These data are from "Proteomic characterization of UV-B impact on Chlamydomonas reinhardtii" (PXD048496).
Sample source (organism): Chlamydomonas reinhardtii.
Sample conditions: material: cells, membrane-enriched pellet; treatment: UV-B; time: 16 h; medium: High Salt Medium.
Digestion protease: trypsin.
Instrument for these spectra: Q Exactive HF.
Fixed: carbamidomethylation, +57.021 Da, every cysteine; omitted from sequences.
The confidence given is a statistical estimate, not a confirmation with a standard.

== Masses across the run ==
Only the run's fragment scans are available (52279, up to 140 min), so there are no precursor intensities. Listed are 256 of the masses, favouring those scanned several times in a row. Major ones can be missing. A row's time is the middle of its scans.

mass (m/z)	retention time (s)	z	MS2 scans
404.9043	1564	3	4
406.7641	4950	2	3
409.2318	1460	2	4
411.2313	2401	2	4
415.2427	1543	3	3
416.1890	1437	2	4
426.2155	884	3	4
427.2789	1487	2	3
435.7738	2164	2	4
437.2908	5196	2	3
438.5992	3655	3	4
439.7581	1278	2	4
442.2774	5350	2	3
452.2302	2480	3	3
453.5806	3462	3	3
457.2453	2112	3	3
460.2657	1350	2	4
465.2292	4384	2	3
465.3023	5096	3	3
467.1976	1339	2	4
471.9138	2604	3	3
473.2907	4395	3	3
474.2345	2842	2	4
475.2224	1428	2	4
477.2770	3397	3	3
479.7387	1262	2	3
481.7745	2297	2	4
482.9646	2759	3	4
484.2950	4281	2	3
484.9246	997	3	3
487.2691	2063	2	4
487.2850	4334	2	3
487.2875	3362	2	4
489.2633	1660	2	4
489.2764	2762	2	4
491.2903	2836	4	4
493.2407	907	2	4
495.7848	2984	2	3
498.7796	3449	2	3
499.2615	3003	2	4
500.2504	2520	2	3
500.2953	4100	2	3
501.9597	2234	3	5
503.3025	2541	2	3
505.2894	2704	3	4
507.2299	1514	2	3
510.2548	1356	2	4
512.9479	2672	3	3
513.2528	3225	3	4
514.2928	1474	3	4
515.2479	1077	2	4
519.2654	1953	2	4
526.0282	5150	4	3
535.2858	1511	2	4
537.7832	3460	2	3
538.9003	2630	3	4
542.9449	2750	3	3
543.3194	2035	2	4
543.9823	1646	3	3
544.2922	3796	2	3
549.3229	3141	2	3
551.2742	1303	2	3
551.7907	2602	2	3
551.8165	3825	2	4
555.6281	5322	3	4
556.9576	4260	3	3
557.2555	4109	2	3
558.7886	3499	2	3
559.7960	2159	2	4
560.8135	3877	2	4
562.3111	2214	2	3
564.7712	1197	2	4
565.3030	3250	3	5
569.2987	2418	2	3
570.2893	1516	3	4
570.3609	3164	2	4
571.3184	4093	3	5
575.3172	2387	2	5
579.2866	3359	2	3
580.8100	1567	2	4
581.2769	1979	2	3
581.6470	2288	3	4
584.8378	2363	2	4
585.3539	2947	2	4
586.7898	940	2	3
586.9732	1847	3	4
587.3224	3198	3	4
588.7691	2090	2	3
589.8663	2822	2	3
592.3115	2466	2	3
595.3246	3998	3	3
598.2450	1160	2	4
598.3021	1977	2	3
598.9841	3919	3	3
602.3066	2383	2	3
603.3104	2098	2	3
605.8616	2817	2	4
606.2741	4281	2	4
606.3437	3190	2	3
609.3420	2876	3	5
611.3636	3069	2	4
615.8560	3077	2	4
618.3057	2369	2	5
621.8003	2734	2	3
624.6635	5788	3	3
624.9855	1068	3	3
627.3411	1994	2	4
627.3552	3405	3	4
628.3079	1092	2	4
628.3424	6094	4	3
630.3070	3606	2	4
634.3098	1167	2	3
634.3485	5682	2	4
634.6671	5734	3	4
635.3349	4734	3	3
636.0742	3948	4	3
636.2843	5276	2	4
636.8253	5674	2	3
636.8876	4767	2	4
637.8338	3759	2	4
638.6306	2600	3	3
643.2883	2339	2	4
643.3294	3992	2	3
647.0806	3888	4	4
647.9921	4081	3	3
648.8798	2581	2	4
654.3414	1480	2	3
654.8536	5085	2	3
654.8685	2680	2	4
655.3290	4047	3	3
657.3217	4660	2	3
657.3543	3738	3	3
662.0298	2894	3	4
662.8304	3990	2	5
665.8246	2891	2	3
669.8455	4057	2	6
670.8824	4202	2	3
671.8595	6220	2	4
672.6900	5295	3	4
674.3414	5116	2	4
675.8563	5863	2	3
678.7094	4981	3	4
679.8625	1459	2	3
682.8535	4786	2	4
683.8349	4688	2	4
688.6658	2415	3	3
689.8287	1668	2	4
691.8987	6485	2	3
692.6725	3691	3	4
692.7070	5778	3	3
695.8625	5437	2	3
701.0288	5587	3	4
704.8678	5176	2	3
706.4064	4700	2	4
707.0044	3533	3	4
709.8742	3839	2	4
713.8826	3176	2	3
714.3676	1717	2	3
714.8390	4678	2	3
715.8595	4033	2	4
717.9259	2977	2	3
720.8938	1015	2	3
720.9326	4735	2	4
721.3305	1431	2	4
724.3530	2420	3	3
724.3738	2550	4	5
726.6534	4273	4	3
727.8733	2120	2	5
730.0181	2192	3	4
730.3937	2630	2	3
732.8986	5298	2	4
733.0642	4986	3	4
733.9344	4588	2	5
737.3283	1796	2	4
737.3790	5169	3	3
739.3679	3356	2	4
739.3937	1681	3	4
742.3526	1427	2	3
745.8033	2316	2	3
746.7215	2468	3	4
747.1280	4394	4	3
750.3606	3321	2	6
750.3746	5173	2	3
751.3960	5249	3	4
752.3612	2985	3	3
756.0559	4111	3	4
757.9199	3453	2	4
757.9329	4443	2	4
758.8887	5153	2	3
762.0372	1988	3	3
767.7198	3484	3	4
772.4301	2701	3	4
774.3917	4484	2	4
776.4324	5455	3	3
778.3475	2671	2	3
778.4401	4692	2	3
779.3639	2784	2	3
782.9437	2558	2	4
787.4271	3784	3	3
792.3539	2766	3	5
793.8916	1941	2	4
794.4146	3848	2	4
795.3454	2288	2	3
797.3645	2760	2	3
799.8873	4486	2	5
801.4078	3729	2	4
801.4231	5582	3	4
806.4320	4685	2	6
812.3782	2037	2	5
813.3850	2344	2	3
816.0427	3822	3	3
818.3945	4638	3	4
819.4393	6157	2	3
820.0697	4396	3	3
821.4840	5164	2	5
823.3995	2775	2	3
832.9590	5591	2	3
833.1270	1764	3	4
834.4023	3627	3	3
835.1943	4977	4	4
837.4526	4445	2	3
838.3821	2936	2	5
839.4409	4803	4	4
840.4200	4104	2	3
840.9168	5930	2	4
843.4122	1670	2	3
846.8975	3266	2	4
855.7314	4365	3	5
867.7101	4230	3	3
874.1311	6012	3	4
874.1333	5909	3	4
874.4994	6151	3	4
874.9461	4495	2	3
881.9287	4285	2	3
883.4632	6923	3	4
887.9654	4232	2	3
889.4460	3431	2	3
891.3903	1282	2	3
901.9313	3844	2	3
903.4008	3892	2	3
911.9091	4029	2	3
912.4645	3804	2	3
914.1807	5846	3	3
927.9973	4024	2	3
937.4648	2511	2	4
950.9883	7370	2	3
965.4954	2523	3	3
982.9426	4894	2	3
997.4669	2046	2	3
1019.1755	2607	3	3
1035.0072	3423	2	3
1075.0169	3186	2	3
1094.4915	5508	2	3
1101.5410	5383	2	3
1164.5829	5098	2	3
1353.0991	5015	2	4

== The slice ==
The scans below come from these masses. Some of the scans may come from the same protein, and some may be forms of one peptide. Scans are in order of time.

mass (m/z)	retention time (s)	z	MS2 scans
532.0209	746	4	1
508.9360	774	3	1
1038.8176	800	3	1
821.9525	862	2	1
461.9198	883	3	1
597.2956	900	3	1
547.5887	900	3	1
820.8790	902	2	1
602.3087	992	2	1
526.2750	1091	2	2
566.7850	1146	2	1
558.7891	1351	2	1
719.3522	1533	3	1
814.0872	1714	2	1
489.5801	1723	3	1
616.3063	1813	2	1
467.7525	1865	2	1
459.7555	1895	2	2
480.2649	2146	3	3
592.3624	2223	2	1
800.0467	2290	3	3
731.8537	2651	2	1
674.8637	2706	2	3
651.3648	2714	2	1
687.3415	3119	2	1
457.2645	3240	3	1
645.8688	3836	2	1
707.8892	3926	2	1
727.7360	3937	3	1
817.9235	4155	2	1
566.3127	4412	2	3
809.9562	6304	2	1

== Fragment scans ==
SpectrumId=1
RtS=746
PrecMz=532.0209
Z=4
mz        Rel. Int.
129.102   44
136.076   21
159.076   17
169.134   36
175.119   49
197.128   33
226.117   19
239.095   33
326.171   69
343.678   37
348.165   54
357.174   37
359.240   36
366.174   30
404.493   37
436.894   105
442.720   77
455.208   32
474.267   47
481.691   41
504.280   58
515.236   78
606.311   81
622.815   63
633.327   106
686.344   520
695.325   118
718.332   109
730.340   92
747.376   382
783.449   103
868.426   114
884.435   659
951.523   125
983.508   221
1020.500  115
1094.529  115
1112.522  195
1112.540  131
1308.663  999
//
Candidates:
* ASSTTVNGVPVEVHNEGGSKR - very strong
Source protein: Uncharacterized protein (CHLRE_06g295450v5, A8IPI7)
Peak labels: 175.119 = y1, 504.280 = y5, 633.327 = y6, 747.376 = y7, 884.435 = y8, 442.720 = y8++, 983.508 = y9, 1112.540 = y10, 606.311 = y11++, 1308.663 = y12, 436.894 = y12+++, 159.076 = b2, 718.332 = b8, 868.426 = b18++, 730.340 = y7-NH3, 1094.529 = y10-H2O, 169.134 = int VP-CO, 197.128 = int VP, 326.171 = int PVE, 348.165 = int EVH-H2O, 366.174 = int EVH

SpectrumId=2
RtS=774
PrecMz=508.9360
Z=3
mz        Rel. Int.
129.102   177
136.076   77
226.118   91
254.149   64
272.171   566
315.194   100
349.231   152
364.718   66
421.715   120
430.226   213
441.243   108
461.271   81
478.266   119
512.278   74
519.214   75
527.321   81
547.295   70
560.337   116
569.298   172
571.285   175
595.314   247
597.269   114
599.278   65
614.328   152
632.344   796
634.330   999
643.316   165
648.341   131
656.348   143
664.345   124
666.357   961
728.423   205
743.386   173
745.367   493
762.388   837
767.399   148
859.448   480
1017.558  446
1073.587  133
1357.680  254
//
Candidates:
* KGPSAPGAPQSCIVR - strong
Source protein: RRM domain-containing protein (CHLRE_09g395436v5, A0A2K3DEI3)
Peak labels: 547.295 = y4, 634.330 = y5, 762.388 = y6, 859.448 = y7, 430.226 = y7++, 441.243 = b5, 595.314 = b7, 666.357 = b8, 745.367 = y6-NH3, 421.715 = y7-NH3++, 569.298 = y11-H2O++, 648.341 = b8-H2O, 226.118 = int PQ

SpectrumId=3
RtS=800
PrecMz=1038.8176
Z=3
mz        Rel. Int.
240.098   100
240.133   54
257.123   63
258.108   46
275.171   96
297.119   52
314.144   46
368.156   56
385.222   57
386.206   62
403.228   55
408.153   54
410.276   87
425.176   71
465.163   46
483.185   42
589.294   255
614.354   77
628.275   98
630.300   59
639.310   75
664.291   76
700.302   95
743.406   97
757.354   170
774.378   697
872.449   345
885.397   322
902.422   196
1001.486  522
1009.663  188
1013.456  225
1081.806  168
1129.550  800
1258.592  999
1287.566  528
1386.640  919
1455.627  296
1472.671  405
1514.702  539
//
Candidates:
* KPLAGFEEEQEQQQGQEQQQGQGEQKQ - very strong
Source protein: Uncharacterized protein (CHLRE_16g659850v5, A0A2K3CTG0)
Peak labels: 275.171 = y2, 403.228 = y3, 589.294 = y5, 774.378 = y7, 902.422 = y8, 1472.671 = y13, 410.276 = b4, 743.406 = b7, 872.449 = b8, 1001.486 = b9, 1129.550 = b10, 1258.592 = b11, 1386.640 = b12, 1514.702 = b13, 385.222 = y3-H2O, 386.206 = y3-NH3, 757.354 = y7-NH3, 885.397 = y8-NH3, 1013.456 = y9-NH3, 1455.627 = y13-NH3, 240.098 = int EQ-H2O, 257.123 = int QQ, 258.108 = int EQ, 314.144 = int QQG

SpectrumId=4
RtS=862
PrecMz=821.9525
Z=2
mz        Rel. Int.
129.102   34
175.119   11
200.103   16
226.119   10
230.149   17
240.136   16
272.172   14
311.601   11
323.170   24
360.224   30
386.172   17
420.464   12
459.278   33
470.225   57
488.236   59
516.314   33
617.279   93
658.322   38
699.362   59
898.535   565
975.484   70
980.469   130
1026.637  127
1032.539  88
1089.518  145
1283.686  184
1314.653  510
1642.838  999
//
Candidates:
* [Acetyl]-STKEEKPTLAGVNVK - strong
Source protein: Uncharacterized protein (CHLRE_06g298350v5, A8IP37)
Peak labels: 360.224 = y3, 516.314 = y5, 898.535 = y9, 1026.637 = y10, 488.236 = b4, 617.279 = b5, 1283.686 = b12, 699.362 = b13++, 129.102 = y1-H2O, 470.225 = b4-H2O

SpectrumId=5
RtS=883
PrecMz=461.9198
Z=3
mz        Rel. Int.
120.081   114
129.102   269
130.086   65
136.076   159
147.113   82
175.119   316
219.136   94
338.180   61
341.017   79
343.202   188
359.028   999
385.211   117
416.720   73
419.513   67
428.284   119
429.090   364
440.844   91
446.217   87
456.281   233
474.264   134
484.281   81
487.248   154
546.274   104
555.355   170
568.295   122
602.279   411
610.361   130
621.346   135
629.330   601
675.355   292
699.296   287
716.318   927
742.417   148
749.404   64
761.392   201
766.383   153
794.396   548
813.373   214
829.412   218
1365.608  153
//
Candidates:
* VKDIVLNDD[Dehydrated]GSVK - weak
* VKDIVLNDDGS[Dehydrated]VK - very weak
* VKDIVLND[Dehydrated]DGSVK - very weak
Too few site-determining ions to place the modification firmly.
Source protein: Phytoene dehydrogenase (PDS, Q6J213)
Peak labels under the best match: 147.113 = y1, 487.248 = y5, 602.279 = y6, 716.318 = y7, 829.412 = y8, 343.202 = b3, 456.281 = b4, 555.355 = b5, 129.102 = y1-H2O, 130.086 = y1-NH3, 699.296 = y7-NH3, 428.284 = a4

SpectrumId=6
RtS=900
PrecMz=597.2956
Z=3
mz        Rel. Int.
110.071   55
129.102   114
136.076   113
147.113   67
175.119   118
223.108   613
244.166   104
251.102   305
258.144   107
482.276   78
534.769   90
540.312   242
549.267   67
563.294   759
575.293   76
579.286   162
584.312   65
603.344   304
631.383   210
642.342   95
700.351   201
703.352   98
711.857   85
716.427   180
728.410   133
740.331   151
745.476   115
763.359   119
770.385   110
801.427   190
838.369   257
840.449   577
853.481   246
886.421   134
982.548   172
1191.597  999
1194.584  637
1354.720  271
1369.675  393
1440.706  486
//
Candidates:
* SYVASDGQEHLGSALQK - very strong
Source protein: Chloroplast RNase J variant 1 (RNJ1, B2YFW5)
Peak labels: 147.113 = y1, 603.344 = y6, 716.427 = y7, 853.481 = y8, 982.548 = y9, 584.312 = y11++, 1369.675 = y13, 1440.706 = y14, 770.385 = y15++, 251.102 = b2, 129.102 = y1-H2O, 258.144 = y2-NH3, 575.293 = y11-H2O++, 711.857 = y14-H2O++, 223.108 = a2, 110.071 = imm(H), 136.076 = imm(Y)

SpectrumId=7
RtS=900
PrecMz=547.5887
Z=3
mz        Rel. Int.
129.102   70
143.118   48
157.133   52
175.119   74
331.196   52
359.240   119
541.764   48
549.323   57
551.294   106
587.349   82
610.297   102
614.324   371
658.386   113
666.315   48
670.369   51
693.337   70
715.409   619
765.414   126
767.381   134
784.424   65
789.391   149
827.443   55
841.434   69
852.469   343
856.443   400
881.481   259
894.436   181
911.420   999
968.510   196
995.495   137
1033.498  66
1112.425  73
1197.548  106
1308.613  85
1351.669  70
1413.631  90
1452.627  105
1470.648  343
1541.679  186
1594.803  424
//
Candidates:
* VAGSEDDDHGALDIAR - very strong
Source protein: Uncharacterized protein (CHLRE_09g396438v5, A0A2K3DEL6)
Peak labels: 175.119 = y1, 359.240 = y3, 587.349 = y5, 658.386 = y6, 715.409 = y7, 852.469 = y8, 541.764 = y10++, 1197.548 = y11, 1413.631 = y13, 1470.648 = y14, 1541.679 = y15, 1452.627 = y14-H2O, 143.118 = a2

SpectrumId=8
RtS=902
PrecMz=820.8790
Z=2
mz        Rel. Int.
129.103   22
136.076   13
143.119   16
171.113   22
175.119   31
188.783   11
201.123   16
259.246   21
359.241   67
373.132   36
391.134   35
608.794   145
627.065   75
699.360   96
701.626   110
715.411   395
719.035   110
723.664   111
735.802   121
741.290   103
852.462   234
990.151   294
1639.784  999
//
Same neutral mass as scan 7, in a different charge state and at about the same time. Recurring here: that scan's y1, y3 and y7.
Candidates:
* VAGSEDDDHGALDIAR - strong
Source protein: Uncharacterized protein (CHLRE_09g396438v5, A0A2K3DEL6)
Peak labels: 175.119 = y1, 359.241 = y3, 715.411 = y7, 171.113 = b2, 143.119 = a2

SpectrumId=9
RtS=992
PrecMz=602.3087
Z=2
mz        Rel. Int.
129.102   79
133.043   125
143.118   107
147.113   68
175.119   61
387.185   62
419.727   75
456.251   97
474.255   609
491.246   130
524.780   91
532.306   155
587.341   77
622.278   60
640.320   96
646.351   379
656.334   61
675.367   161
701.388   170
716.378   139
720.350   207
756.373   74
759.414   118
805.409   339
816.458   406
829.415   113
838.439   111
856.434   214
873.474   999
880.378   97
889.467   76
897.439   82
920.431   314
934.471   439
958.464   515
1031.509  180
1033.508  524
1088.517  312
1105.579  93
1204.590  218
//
Candidates:
* GLCGGLNSNIAK - very strong
Source protein: F-ATPase gamma subunit (CHLRE_15g635850v5, A0A2K3CWG2)
Peak labels: 147.113 = y1, 532.306 = y5, 646.351 = y6, 816.458 = y8, 873.474 = y9, 1033.508 = y10, 129.102 = y1-H2O, 143.118 = a2, 133.043 = imm(C(cam))

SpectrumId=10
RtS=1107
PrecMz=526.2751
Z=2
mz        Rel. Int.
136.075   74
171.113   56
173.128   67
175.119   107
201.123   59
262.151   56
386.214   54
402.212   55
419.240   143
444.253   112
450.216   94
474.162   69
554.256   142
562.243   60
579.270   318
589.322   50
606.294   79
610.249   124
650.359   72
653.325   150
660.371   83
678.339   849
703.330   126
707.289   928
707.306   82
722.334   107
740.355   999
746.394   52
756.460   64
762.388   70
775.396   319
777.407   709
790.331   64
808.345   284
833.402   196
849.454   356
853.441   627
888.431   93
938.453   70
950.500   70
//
Candidates:
* TPLSVYESR - very strong
Source protein: Phytoene dehydrogenase (PDS, Q6J213)
Peak labels: 175.119 = y1, 262.151 = y2, 554.256 = y4, 653.325 = y5, 740.355 = y6, 853.441 = y7, 950.500 = y8, 171.113 = a2, 136.075 = imm(Y)

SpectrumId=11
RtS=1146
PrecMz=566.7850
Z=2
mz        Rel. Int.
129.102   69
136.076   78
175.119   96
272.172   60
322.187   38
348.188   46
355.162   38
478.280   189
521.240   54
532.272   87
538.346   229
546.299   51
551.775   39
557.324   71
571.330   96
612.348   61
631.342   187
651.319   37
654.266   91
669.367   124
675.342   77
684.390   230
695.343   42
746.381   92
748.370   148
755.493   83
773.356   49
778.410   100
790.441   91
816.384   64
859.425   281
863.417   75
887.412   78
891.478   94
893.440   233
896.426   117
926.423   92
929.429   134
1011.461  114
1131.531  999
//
Candidates:
* [Gln->pyro-Glu]-QKDFVEVER - very strong
Source protein: Peptide-methionine (S)-S-oxide reductase (CHLRE_14g609400v5, A0A2K3CX65)
Peak labels: 175.119 = y1, 532.272 = y4, 631.342 = y5, 778.410 = y6, 893.440 = y7, 355.162 = b3

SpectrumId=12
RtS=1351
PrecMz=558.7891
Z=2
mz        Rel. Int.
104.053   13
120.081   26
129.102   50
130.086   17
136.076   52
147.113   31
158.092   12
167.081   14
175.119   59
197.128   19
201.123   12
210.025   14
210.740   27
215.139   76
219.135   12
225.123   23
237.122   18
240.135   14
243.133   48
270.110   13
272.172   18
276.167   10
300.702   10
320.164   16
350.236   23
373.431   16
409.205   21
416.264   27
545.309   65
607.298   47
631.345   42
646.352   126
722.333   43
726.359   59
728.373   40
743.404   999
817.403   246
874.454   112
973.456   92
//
Candidates:
* ELMPTEQLR - very strong
Source protein: Chloroplast RNase J variant 1 (RNJ1, B2YFW5)
Peak labels: 175.119 = y1, 416.264 = y3, 545.309 = y4, 646.352 = y5, 743.404 = y6, 874.454 = y7, 243.133 = b2, 158.092 = y1-NH3, 225.123 = b2-H2O, 215.139 = a2, 104.053 = imm(M)

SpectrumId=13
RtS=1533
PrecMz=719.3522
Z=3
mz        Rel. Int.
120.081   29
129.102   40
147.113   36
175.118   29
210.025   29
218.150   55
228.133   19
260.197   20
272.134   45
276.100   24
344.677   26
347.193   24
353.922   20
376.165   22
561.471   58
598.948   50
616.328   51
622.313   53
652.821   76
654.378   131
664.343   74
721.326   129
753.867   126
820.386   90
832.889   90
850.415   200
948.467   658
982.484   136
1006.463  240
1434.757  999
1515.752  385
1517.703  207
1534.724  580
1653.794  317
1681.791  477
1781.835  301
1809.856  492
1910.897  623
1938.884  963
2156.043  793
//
Candidates:
* RDYPRPAFETAETFQEAK - strong
Source protein: Phytoene dehydrogenase (PDS, Q6J213)
Peak labels: 147.113 = y1, 218.150 = y2, 347.193 = y3, 622.313 = y5, 272.134 = b2, 344.677 = b5++, 652.821 = b11++, 1534.724 = b13, 1681.791 = b14, 1809.856 = b15, 1938.884 = b16, 129.102 = y1-H2O, 1517.703 = b13-NH3, 832.889 = b14-NH3++, 1653.794 = a14, 1910.897 = a16, 2156.043 = precursor, 120.081 = imm(F)

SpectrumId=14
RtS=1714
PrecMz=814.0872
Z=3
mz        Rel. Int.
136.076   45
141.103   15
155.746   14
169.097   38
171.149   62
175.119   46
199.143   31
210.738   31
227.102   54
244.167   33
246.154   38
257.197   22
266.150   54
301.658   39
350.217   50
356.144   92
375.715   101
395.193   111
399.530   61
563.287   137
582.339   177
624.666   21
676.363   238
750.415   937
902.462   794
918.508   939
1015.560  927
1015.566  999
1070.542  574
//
Candidates:
* LPAPEPAPEPAPEEPPAPAPAPAAR - strong
Source protein: Chloroplast RNase J variant 1 (RNJ1, B2YFW5)
Peak labels: 175.119 = y1, 246.154 = y2, 582.339 = y6, 750.415 = y8, 375.715 = y8++, 918.508 = y10, 1015.566 = y11, 676.363 = b7, 902.462 = b9, 1070.542 = b11, 141.103 = int PA-CO, 169.097 = int PA, 227.102 = int PE, 266.150 = int PAP, 356.144 = int PEE, 395.193 = int PAPE

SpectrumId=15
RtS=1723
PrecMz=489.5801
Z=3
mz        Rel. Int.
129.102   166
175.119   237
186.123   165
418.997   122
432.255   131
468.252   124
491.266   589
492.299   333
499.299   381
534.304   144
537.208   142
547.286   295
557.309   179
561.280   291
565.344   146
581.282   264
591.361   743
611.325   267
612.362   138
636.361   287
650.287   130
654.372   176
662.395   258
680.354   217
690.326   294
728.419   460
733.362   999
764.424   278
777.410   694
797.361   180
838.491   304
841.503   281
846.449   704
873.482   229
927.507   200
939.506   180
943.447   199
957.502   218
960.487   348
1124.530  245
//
Candidates:
* LTEYNLWDEKR - very strong
Source protein: Chloroplast RNase J variant 1 (RNJ1, B2YFW5)
Peak labels: 175.119 = y1, 432.255 = y3, 547.286 = y4, 733.362 = y5, 846.449 = y6, 960.487 = y7

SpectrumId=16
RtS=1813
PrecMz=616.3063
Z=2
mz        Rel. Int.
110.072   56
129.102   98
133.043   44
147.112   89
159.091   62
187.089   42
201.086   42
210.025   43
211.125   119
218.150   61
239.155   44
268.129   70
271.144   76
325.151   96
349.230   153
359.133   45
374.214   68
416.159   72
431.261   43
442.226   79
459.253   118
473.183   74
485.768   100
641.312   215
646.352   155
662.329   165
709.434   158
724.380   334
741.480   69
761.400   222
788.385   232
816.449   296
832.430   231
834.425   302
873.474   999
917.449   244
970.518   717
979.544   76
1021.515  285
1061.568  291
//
Against scan 9, this peptide measures about 28.00 Da heavier. Shared peaks include that scan's y1, y6, y8 and y9.
Candidates:
* [Formyl]-GLCGGLNSNIAK - strong
Source protein: F-ATPase gamma subunit (CHLRE_15g635850v5, A0A2K3CWG2)
Peak labels: 147.112 = y1, 218.150 = y2, 646.352 = y6, 816.449 = y8, 873.474 = y9, 359.133 = b3, 416.159 = b4, 473.183 = b5, 129.102 = y1-H2O, 133.043 = imm(C(cam))

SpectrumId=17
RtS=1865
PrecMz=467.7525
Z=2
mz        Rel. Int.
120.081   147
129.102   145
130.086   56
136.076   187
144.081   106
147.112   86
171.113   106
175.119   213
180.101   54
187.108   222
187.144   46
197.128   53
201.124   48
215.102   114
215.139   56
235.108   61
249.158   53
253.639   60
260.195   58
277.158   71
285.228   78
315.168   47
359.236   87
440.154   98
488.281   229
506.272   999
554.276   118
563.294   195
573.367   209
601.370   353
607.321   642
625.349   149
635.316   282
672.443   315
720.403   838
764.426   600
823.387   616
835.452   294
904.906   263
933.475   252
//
Candidates:
* DVITPFSR - strong
Source protein: Uncharacterized protein (CHLRE_09g396438v5, A0A2K3DEL6)
Peak labels: 175.119 = y1, 506.272 = y4, 253.639 = y4++, 607.321 = y5, 720.403 = y6, 215.102 = b2, 187.108 = a2, 120.081 = imm(F)

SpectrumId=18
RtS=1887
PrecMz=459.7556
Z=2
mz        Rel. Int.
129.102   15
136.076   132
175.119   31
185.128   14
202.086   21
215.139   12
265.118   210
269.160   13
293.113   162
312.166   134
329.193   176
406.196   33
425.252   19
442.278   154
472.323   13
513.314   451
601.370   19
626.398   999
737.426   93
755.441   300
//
Candidates:
* YELALPGR - very strong
Source protein: Cytochrome c oxidase subunit 1 (COX1, P08681)
Peak labels: 175.119 = y1, 329.193 = y3, 442.278 = y4, 513.314 = y5, 626.398 = y6, 755.441 = y7, 293.113 = b2, 406.196 = b3, 312.166 = y3-NH3, 425.252 = y4-NH3, 737.426 = y7-H2O, 265.118 = a2, 185.128 = int LA, 136.076 = imm(Y)

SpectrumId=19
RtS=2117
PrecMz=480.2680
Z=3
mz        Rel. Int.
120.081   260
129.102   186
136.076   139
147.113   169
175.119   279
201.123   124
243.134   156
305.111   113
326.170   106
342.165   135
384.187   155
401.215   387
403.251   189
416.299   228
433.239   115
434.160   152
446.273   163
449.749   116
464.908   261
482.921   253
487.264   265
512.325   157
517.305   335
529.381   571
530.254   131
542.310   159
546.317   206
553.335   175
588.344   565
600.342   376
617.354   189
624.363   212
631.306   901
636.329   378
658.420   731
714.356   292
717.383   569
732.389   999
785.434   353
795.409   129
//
Candidates:
* KVPDLAALTEPER - very strong
Source protein: Uncharacterized protein (CHLRE_16g659850v5, A0A2K3CTG0)
Peak labels: 175.119 = y1, 401.215 = y3, 530.254 = y4, 631.306 = y5, 553.335 = b5, 384.187 = y3-NH3, 446.273 = b9-H2O++, 326.170 = int PDL

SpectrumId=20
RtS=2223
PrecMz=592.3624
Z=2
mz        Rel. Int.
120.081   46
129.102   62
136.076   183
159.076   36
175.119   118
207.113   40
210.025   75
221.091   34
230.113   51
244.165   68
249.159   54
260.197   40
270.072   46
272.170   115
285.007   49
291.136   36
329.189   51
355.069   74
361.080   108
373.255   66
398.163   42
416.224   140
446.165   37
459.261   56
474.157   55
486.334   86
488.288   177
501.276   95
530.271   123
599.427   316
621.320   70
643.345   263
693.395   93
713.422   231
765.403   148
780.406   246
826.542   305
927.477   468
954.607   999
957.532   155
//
Candidates:
* TQQNILIVVR - very strong
Source protein: Phosphoenolpyruvate carboxylase 1 (Ppc1, P81831)
Peak labels: 175.119 = y1, 373.255 = y3, 486.334 = y4, 599.427 = y5, 826.542 = y7, 954.607 = y8, 230.113 = b2

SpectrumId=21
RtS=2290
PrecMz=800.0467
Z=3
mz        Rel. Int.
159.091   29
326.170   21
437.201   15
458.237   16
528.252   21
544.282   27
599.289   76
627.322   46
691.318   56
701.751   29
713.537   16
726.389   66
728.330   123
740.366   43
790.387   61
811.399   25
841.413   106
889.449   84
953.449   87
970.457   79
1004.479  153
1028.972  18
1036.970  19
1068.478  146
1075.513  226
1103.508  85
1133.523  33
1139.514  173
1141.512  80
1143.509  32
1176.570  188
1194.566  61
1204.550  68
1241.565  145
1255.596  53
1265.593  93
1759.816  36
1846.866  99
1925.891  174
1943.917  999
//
Candidates:
* [Gln->pyro-Glu]-QLTEPSGNRLDAYEIEASHER - very strong
Source protein: F-ATPase gamma subunit (CHLRE_15g635850v5, A0A2K3CWG2)
Peak labels: 528.252 = y4, 599.289 = y5, 728.330 = y6, 841.413 = y7, 970.457 = y8, 1133.523 = y9, 1204.550 = y10, 1759.816 = y15, 1846.866 = y16, 1943.917 = y17, 1036.970 = y18++, 326.170 = b3, 1194.566 = b11, 1265.593 = b12, 1925.891 = y17-H2O, 437.201 = b4-H2O, 1176.570 = b11-H2O, 1103.508 = b20-H2O++

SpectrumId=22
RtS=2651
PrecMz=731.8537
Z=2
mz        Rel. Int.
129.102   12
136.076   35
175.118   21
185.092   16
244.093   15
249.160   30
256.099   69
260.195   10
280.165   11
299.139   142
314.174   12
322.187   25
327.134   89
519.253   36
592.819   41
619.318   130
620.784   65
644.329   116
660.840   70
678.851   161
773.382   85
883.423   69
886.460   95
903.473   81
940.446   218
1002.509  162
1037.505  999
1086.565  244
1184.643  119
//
Candidates:
* YYVPGTYPAEFR - very strong
Source protein: Transmembrane 9 superfamily member (CHLRE_12g494350v5, A0A2K3D1S0)
Peak labels: 175.118 = y1, 322.187 = y2, 619.318 = y5, 883.423 = y7, 940.446 = y8, 1037.505 = y9, 519.253 = y9++, 327.134 = b2, 299.139 = a2, 136.076 = imm(Y)

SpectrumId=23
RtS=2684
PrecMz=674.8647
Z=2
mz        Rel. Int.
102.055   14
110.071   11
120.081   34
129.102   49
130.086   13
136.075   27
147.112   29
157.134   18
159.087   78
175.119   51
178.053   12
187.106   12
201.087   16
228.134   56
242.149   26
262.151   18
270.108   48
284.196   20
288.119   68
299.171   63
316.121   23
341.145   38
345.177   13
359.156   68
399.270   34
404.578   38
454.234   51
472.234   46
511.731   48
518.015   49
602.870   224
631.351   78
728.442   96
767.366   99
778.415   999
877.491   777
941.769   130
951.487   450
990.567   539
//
Candidates:
* ASEALVFQLQSR - very strong
Source protein: Uncharacterized protein (CHLRE_09g396438v5, A0A2K3DEL6)
Peak labels: 175.119 = y1, 262.151 = y2, 631.351 = y5, 778.415 = y6, 877.491 = y7, 990.567 = y8, 288.119 = b3, 359.156 = b4, 472.234 = b5, 270.108 = b3-H2O, 341.145 = b4-H2O, 454.234 = b5-H2O, 201.087 = int EA, 242.149 = int QL, 284.196 = int ALV, 102.055 = imm(E), 120.081 = imm(F)

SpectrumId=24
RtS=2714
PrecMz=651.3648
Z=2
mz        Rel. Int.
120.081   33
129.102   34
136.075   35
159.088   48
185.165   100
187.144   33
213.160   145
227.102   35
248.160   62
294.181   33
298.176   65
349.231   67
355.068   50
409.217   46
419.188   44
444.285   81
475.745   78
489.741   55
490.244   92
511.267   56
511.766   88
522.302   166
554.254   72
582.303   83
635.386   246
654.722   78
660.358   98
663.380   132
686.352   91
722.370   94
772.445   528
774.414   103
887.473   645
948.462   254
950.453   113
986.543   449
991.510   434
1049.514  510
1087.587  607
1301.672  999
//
Candidates:
* LTTVDHLLFSR - very strong
Source protein: Phytoene dehydrogenase (PDS, Q6J213)
Peak labels: 409.217 = y3, 522.302 = y4, 635.386 = y5, 772.445 = y6, 887.473 = y7, 986.543 = y8, 1087.587 = y9, 298.176 = b3-H2O, 187.144 = a2, 120.081 = imm(F)

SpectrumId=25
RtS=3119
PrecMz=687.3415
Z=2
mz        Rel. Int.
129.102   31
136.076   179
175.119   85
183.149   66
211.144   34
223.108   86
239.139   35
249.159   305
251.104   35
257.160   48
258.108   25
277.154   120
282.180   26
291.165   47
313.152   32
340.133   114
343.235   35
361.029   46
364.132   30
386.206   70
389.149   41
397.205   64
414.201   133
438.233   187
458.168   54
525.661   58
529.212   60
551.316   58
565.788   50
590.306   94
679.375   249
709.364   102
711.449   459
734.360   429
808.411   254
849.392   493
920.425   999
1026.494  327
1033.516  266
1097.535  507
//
Candidates:
* YLASMEGAIFSGK - very strong
Source protein: Phytoene dehydrogenase (PDS, Q6J213)
Peak labels: 291.165 = y3, 438.233 = y4, 551.316 = y5, 679.375 = y7, 808.411 = y8, 1026.494 = y10, 1097.535 = y11, 277.154 = b2, 129.102 = y1-H2O, 249.159 = a2, 258.108 = int EGA, 389.149 = int MEGA, 136.076 = imm(Y)

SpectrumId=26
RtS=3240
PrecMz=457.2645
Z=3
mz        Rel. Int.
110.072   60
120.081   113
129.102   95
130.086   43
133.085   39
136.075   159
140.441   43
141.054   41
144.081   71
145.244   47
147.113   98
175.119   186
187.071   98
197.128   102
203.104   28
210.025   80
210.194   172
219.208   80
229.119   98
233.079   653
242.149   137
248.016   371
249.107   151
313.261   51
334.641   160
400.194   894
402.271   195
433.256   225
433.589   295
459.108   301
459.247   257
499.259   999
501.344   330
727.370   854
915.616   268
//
Candidates:
* RQDVLDAAVAALK - very strong
Source protein: 2,4-dienoyl-CoA reductase [(3E)-enoyl-CoA-producing] (CHLRE_17g731850v5, A0A2K3CR15)
Peak labels: 147.113 = y1, 402.271 = y4, 501.344 = y5, 400.194 = b3, 499.259 = b4, 727.370 = b6, 129.102 = y1-H2O, 130.086 = y1-NH3, 187.071 = int DA, 229.119 = int LD, 242.149 = int AAV

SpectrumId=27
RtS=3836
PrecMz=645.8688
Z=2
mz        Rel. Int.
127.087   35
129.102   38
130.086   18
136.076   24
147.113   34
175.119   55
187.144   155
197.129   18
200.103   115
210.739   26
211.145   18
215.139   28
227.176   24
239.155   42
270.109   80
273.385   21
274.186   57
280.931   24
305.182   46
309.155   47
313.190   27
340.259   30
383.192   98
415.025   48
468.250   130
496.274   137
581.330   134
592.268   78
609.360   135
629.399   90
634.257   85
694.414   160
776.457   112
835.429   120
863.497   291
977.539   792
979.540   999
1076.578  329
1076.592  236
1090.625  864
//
Candidates:
* TLPGDLLLYSAK - very strong
Source protein: Chloroplast RNase J variant 1 (RNJ1, B2YFW5)
Peak labels: 147.113 = y1, 305.182 = y3, 468.250 = y4, 581.330 = y5, 694.414 = y6, 979.540 = y9, 1076.592 = y10, 215.139 = b2, 129.102 = y1-H2O, 130.086 = y1-NH3, 197.129 = b2-H2O, 187.144 = a2, 270.109 = int PGD, 340.259 = int LLL, 383.192 = int LPGD, 496.274 = int PGDLL, 609.360 = int PGDLLL, 136.076 = imm(Y)
Likely interfering peptide: AQLNSFLLEVR (2+), giving 175.119 = y1, 200.103 = b2, 274.186 = y2, 629.399 = y5, 863.497 = y7, 977.539 = y8, 1090.625 = y9

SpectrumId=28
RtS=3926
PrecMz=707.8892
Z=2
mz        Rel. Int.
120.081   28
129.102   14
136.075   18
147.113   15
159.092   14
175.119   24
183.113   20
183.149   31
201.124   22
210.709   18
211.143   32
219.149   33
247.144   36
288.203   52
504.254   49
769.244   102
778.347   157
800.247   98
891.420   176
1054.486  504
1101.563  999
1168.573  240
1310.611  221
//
Candidates:
* VTIPLIQSDSWR - strong
Source protein: Uncharacterized protein (CHLRE_12g528050v5, A0A2K3D4L2)
Peak labels: 175.119 = y1, 778.347 = y6, 891.420 = y7, 1101.563 = y9, 201.124 = b2, 183.113 = b2-H2O, 183.149 = int IP-CO, 211.143 = int IP, 159.092 = imm(W)

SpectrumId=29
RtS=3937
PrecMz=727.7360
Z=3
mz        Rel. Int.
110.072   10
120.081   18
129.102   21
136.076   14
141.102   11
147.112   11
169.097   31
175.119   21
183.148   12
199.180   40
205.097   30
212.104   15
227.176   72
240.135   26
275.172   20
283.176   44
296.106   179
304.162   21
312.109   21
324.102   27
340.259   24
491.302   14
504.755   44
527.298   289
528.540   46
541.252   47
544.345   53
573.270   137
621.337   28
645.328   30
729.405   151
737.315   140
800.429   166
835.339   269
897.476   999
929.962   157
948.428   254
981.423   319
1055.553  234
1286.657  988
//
Candidates:
* LLIFVAPAATEGTPATTPAPSR - strong
Source protein: Uncharacterized protein (CHLRE_09g396438v5, A0A2K3DEL6)
Peak labels: 175.119 = y1, 527.298 = y5, 800.429 = y8, 897.476 = y9, 1055.553 = y11, 227.176 = b2, 340.259 = b3, 199.180 = a2, 240.135 = int APA, 120.081 = imm(F)

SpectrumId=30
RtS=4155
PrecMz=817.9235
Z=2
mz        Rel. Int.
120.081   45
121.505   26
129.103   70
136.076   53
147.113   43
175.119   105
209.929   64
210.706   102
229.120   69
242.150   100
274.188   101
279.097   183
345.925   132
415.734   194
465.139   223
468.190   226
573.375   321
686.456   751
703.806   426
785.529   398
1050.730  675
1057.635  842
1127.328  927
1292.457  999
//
Candidates:
* YDSPDGNTVLSVLVR - very strong
Source protein: PsbP C-terminal domain-containing protein (CHLRE_13g564050v5, A8HRE4)
Peak labels: 175.119 = y1, 274.188 = y2, 573.375 = y5, 686.456 = y6, 785.529 = y7, 1057.635 = y10, 279.097 = b2, 136.076 = imm(Y)

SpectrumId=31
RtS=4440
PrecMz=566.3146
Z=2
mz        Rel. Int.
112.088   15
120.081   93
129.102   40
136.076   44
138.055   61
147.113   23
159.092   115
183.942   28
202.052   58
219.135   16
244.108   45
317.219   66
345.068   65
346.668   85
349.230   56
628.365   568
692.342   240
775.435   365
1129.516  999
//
Candidates:
* LGWFPVDGLK - strong
Source protein: Uncharacterized protein (CHLRE_16g659850v5, A0A2K3CTG0)
Peak labels: 147.113 = y1, 317.219 = y3, 628.365 = y6, 775.435 = y7, 129.102 = y1-H2O, 244.108 = int GW, 120.081 = imm(F), 159.092 = imm(W)

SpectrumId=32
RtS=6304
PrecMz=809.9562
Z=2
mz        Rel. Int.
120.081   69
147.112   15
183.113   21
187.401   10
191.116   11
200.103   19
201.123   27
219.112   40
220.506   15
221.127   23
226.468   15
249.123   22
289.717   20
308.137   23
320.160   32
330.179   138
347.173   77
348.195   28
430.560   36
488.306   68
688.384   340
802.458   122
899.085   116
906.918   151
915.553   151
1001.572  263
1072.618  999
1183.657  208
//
Candidates:
* VTFAQASLIAEDLLK - very strong
Source protein: F-ATPase gamma subunit (CHLRE_15g635850v5, A0A2K3CWG2)
Peak labels: 147.112 = y1, 488.306 = y4, 688.384 = y6, 1001.572 = y9, 1072.618 = y10, 201.123 = b2, 348.195 = b3, 1183.657 = y11-NH3, 183.113 = b2-H2O, 330.179 = b3-H2O, 191.116 = int FA-CO, 200.103 = int AQ, 219.112 = int FA, 221.127 = int TF-CO, 249.123 = int TF, 320.160 = int TFA, 347.173 = int FAQ, 120.081 = imm(F)

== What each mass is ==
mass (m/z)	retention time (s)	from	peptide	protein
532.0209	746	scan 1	ASSTTVNGVPVEVHNEGGSKR	Uncharacterized protein (A8IPI7)
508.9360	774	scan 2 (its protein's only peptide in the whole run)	KGPSAPGAPQSCIVR	RRM domain-containing protein (A0A2K3DEI3) (rests on one peptide)
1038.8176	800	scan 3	KPLAGFEEEQEQQQGQEQQQGQGEQKQ	Uncharacterized protein (A0A2K3CTG0)
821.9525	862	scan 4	[Acetyl]-STKEEKPTLAGVNVK	Uncharacterized protein (A8IP37)
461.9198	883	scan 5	VKDIVLNDD[Dehydrated]GSVK (site uncertain)	PDS
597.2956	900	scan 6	SYVASDGQEHLGSALQK	RNJ1
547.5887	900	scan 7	VAGSEDDDHGALDIAR	Uncharacterized protein (A0A2K3DEL6)
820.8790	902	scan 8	VAGSEDDDHGALDIAR	Uncharacterized protein (A0A2K3DEL6)
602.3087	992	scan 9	GLCGGLNSNIAK	F-ATPase gamma subunit (A0A2K3CWG2)
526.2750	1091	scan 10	TPLSVYESR	PDS
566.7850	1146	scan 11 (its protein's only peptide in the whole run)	[Gln->pyro-Glu]-QKDFVEVER	Peptide-methionine (S)-S-oxide reductase (A0A2K3CX65) (rests on one peptide)
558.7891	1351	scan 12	ELMPTEQLR	RNJ1
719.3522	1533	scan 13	RDYPRPAFETAETFQEAK	PDS
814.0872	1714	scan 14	LPAPEPAPEPAPEEPPAPAPAPAAR	RNJ1
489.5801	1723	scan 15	LTEYNLWDEKR	RNJ1
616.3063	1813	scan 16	[Formyl]-GLCGGLNSNIAK	F-ATPase gamma subunit (A0A2K3CWG2)
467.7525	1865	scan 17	DVITPFSR	Uncharacterized protein (A0A2K3DEL6)
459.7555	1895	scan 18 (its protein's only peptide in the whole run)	YELALPGR	COX1 (rests on one peptide)
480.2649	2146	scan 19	KVPDLAALTEPER	Uncharacterized protein (A0A2K3CTG0)
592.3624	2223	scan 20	TQQNILIVVR	Ppc1
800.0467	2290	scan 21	[Gln->pyro-Glu]-QLTEPSGNRLDAYEIEASHER	F-ATPase gamma subunit (A0A2K3CWG2)
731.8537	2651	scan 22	YYVPGTYPAEFR	Transmembrane 9 superfamily member (A0A2K3D1S0)
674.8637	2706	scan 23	ASEALVFQLQSR	Uncharacterized protein (A0A2K3DEL6)
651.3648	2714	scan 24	LTTVDHLLFSR	PDS
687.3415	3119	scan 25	YLASMEGAIFSGK	PDS
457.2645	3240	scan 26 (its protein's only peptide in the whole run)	RQDVLDAAVAALK	2,4-dienoyl-CoA reductase [(3E)-enoyl-CoA-producing] (A0A2K3CR15) (rests on one peptide)
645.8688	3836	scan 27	TLPGDLLLYSAK	RNJ1
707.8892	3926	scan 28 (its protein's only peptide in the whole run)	VTIPLIQSDSWR	Uncharacterized protein (A0A2K3D4L2) (rests on one peptide)
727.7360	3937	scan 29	LLIFVAPAATEGTPATTPAPSR	Uncharacterized protein (A0A2K3DEL6)
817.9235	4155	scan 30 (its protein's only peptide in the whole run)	YDSPDGNTVLSVLVR	PsbP C-terminal domain-containing protein (A8HRE4) (rests on one peptide)
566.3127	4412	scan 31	LGWFPVDGLK	Uncharacterized protein (A0A2K3CTG0)
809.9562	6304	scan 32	VTFAQASLIAEDLLK	F-ATPase gamma subunit (A0A2K3CWG2)

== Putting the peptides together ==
- Scans 3, 19 and 31: 3 peptides of Uncharacterized protein (CHLRE_16g659850v5, A0A2K3CTG0). These scans cover residues 47-56, 63-75 and 220-246 of its 246 residues.
- Scans 5, 10, 13, 24 and 25: 5 peptides of Phytoene dehydrogenase (PDS, Q6J213). These scans cover residues 41-58, 310-322, 382-392, 468-476 and 504-516 of its 564 residues.
- Scans 6, 12, 14, 15 and 27: 5 peptides of Chloroplast RNase J variant 1 (RNJ1, B2YFW5). These scans cover residues 86-102, 220-230, 393-401, 436-447 and 789-813 of its 920 residues.
- Scans 7, 8, 17, 23 and 29: 4 peptides of Uncharacterized protein (CHLRE_09g396438v5, A0A2K3DEL6). These scans cover residues 29-36, 234-249, 976-987 and 1490-1511 of its 1939 residues.
- Scans 9, 16, 21 and 32: 3 peptides of F-ATPase gamma subunit (CHLRE_15g635850v5, A0A2K3CWG2). These scans cover residues 117-128, 177-191 and 226-246 of its 343 residues.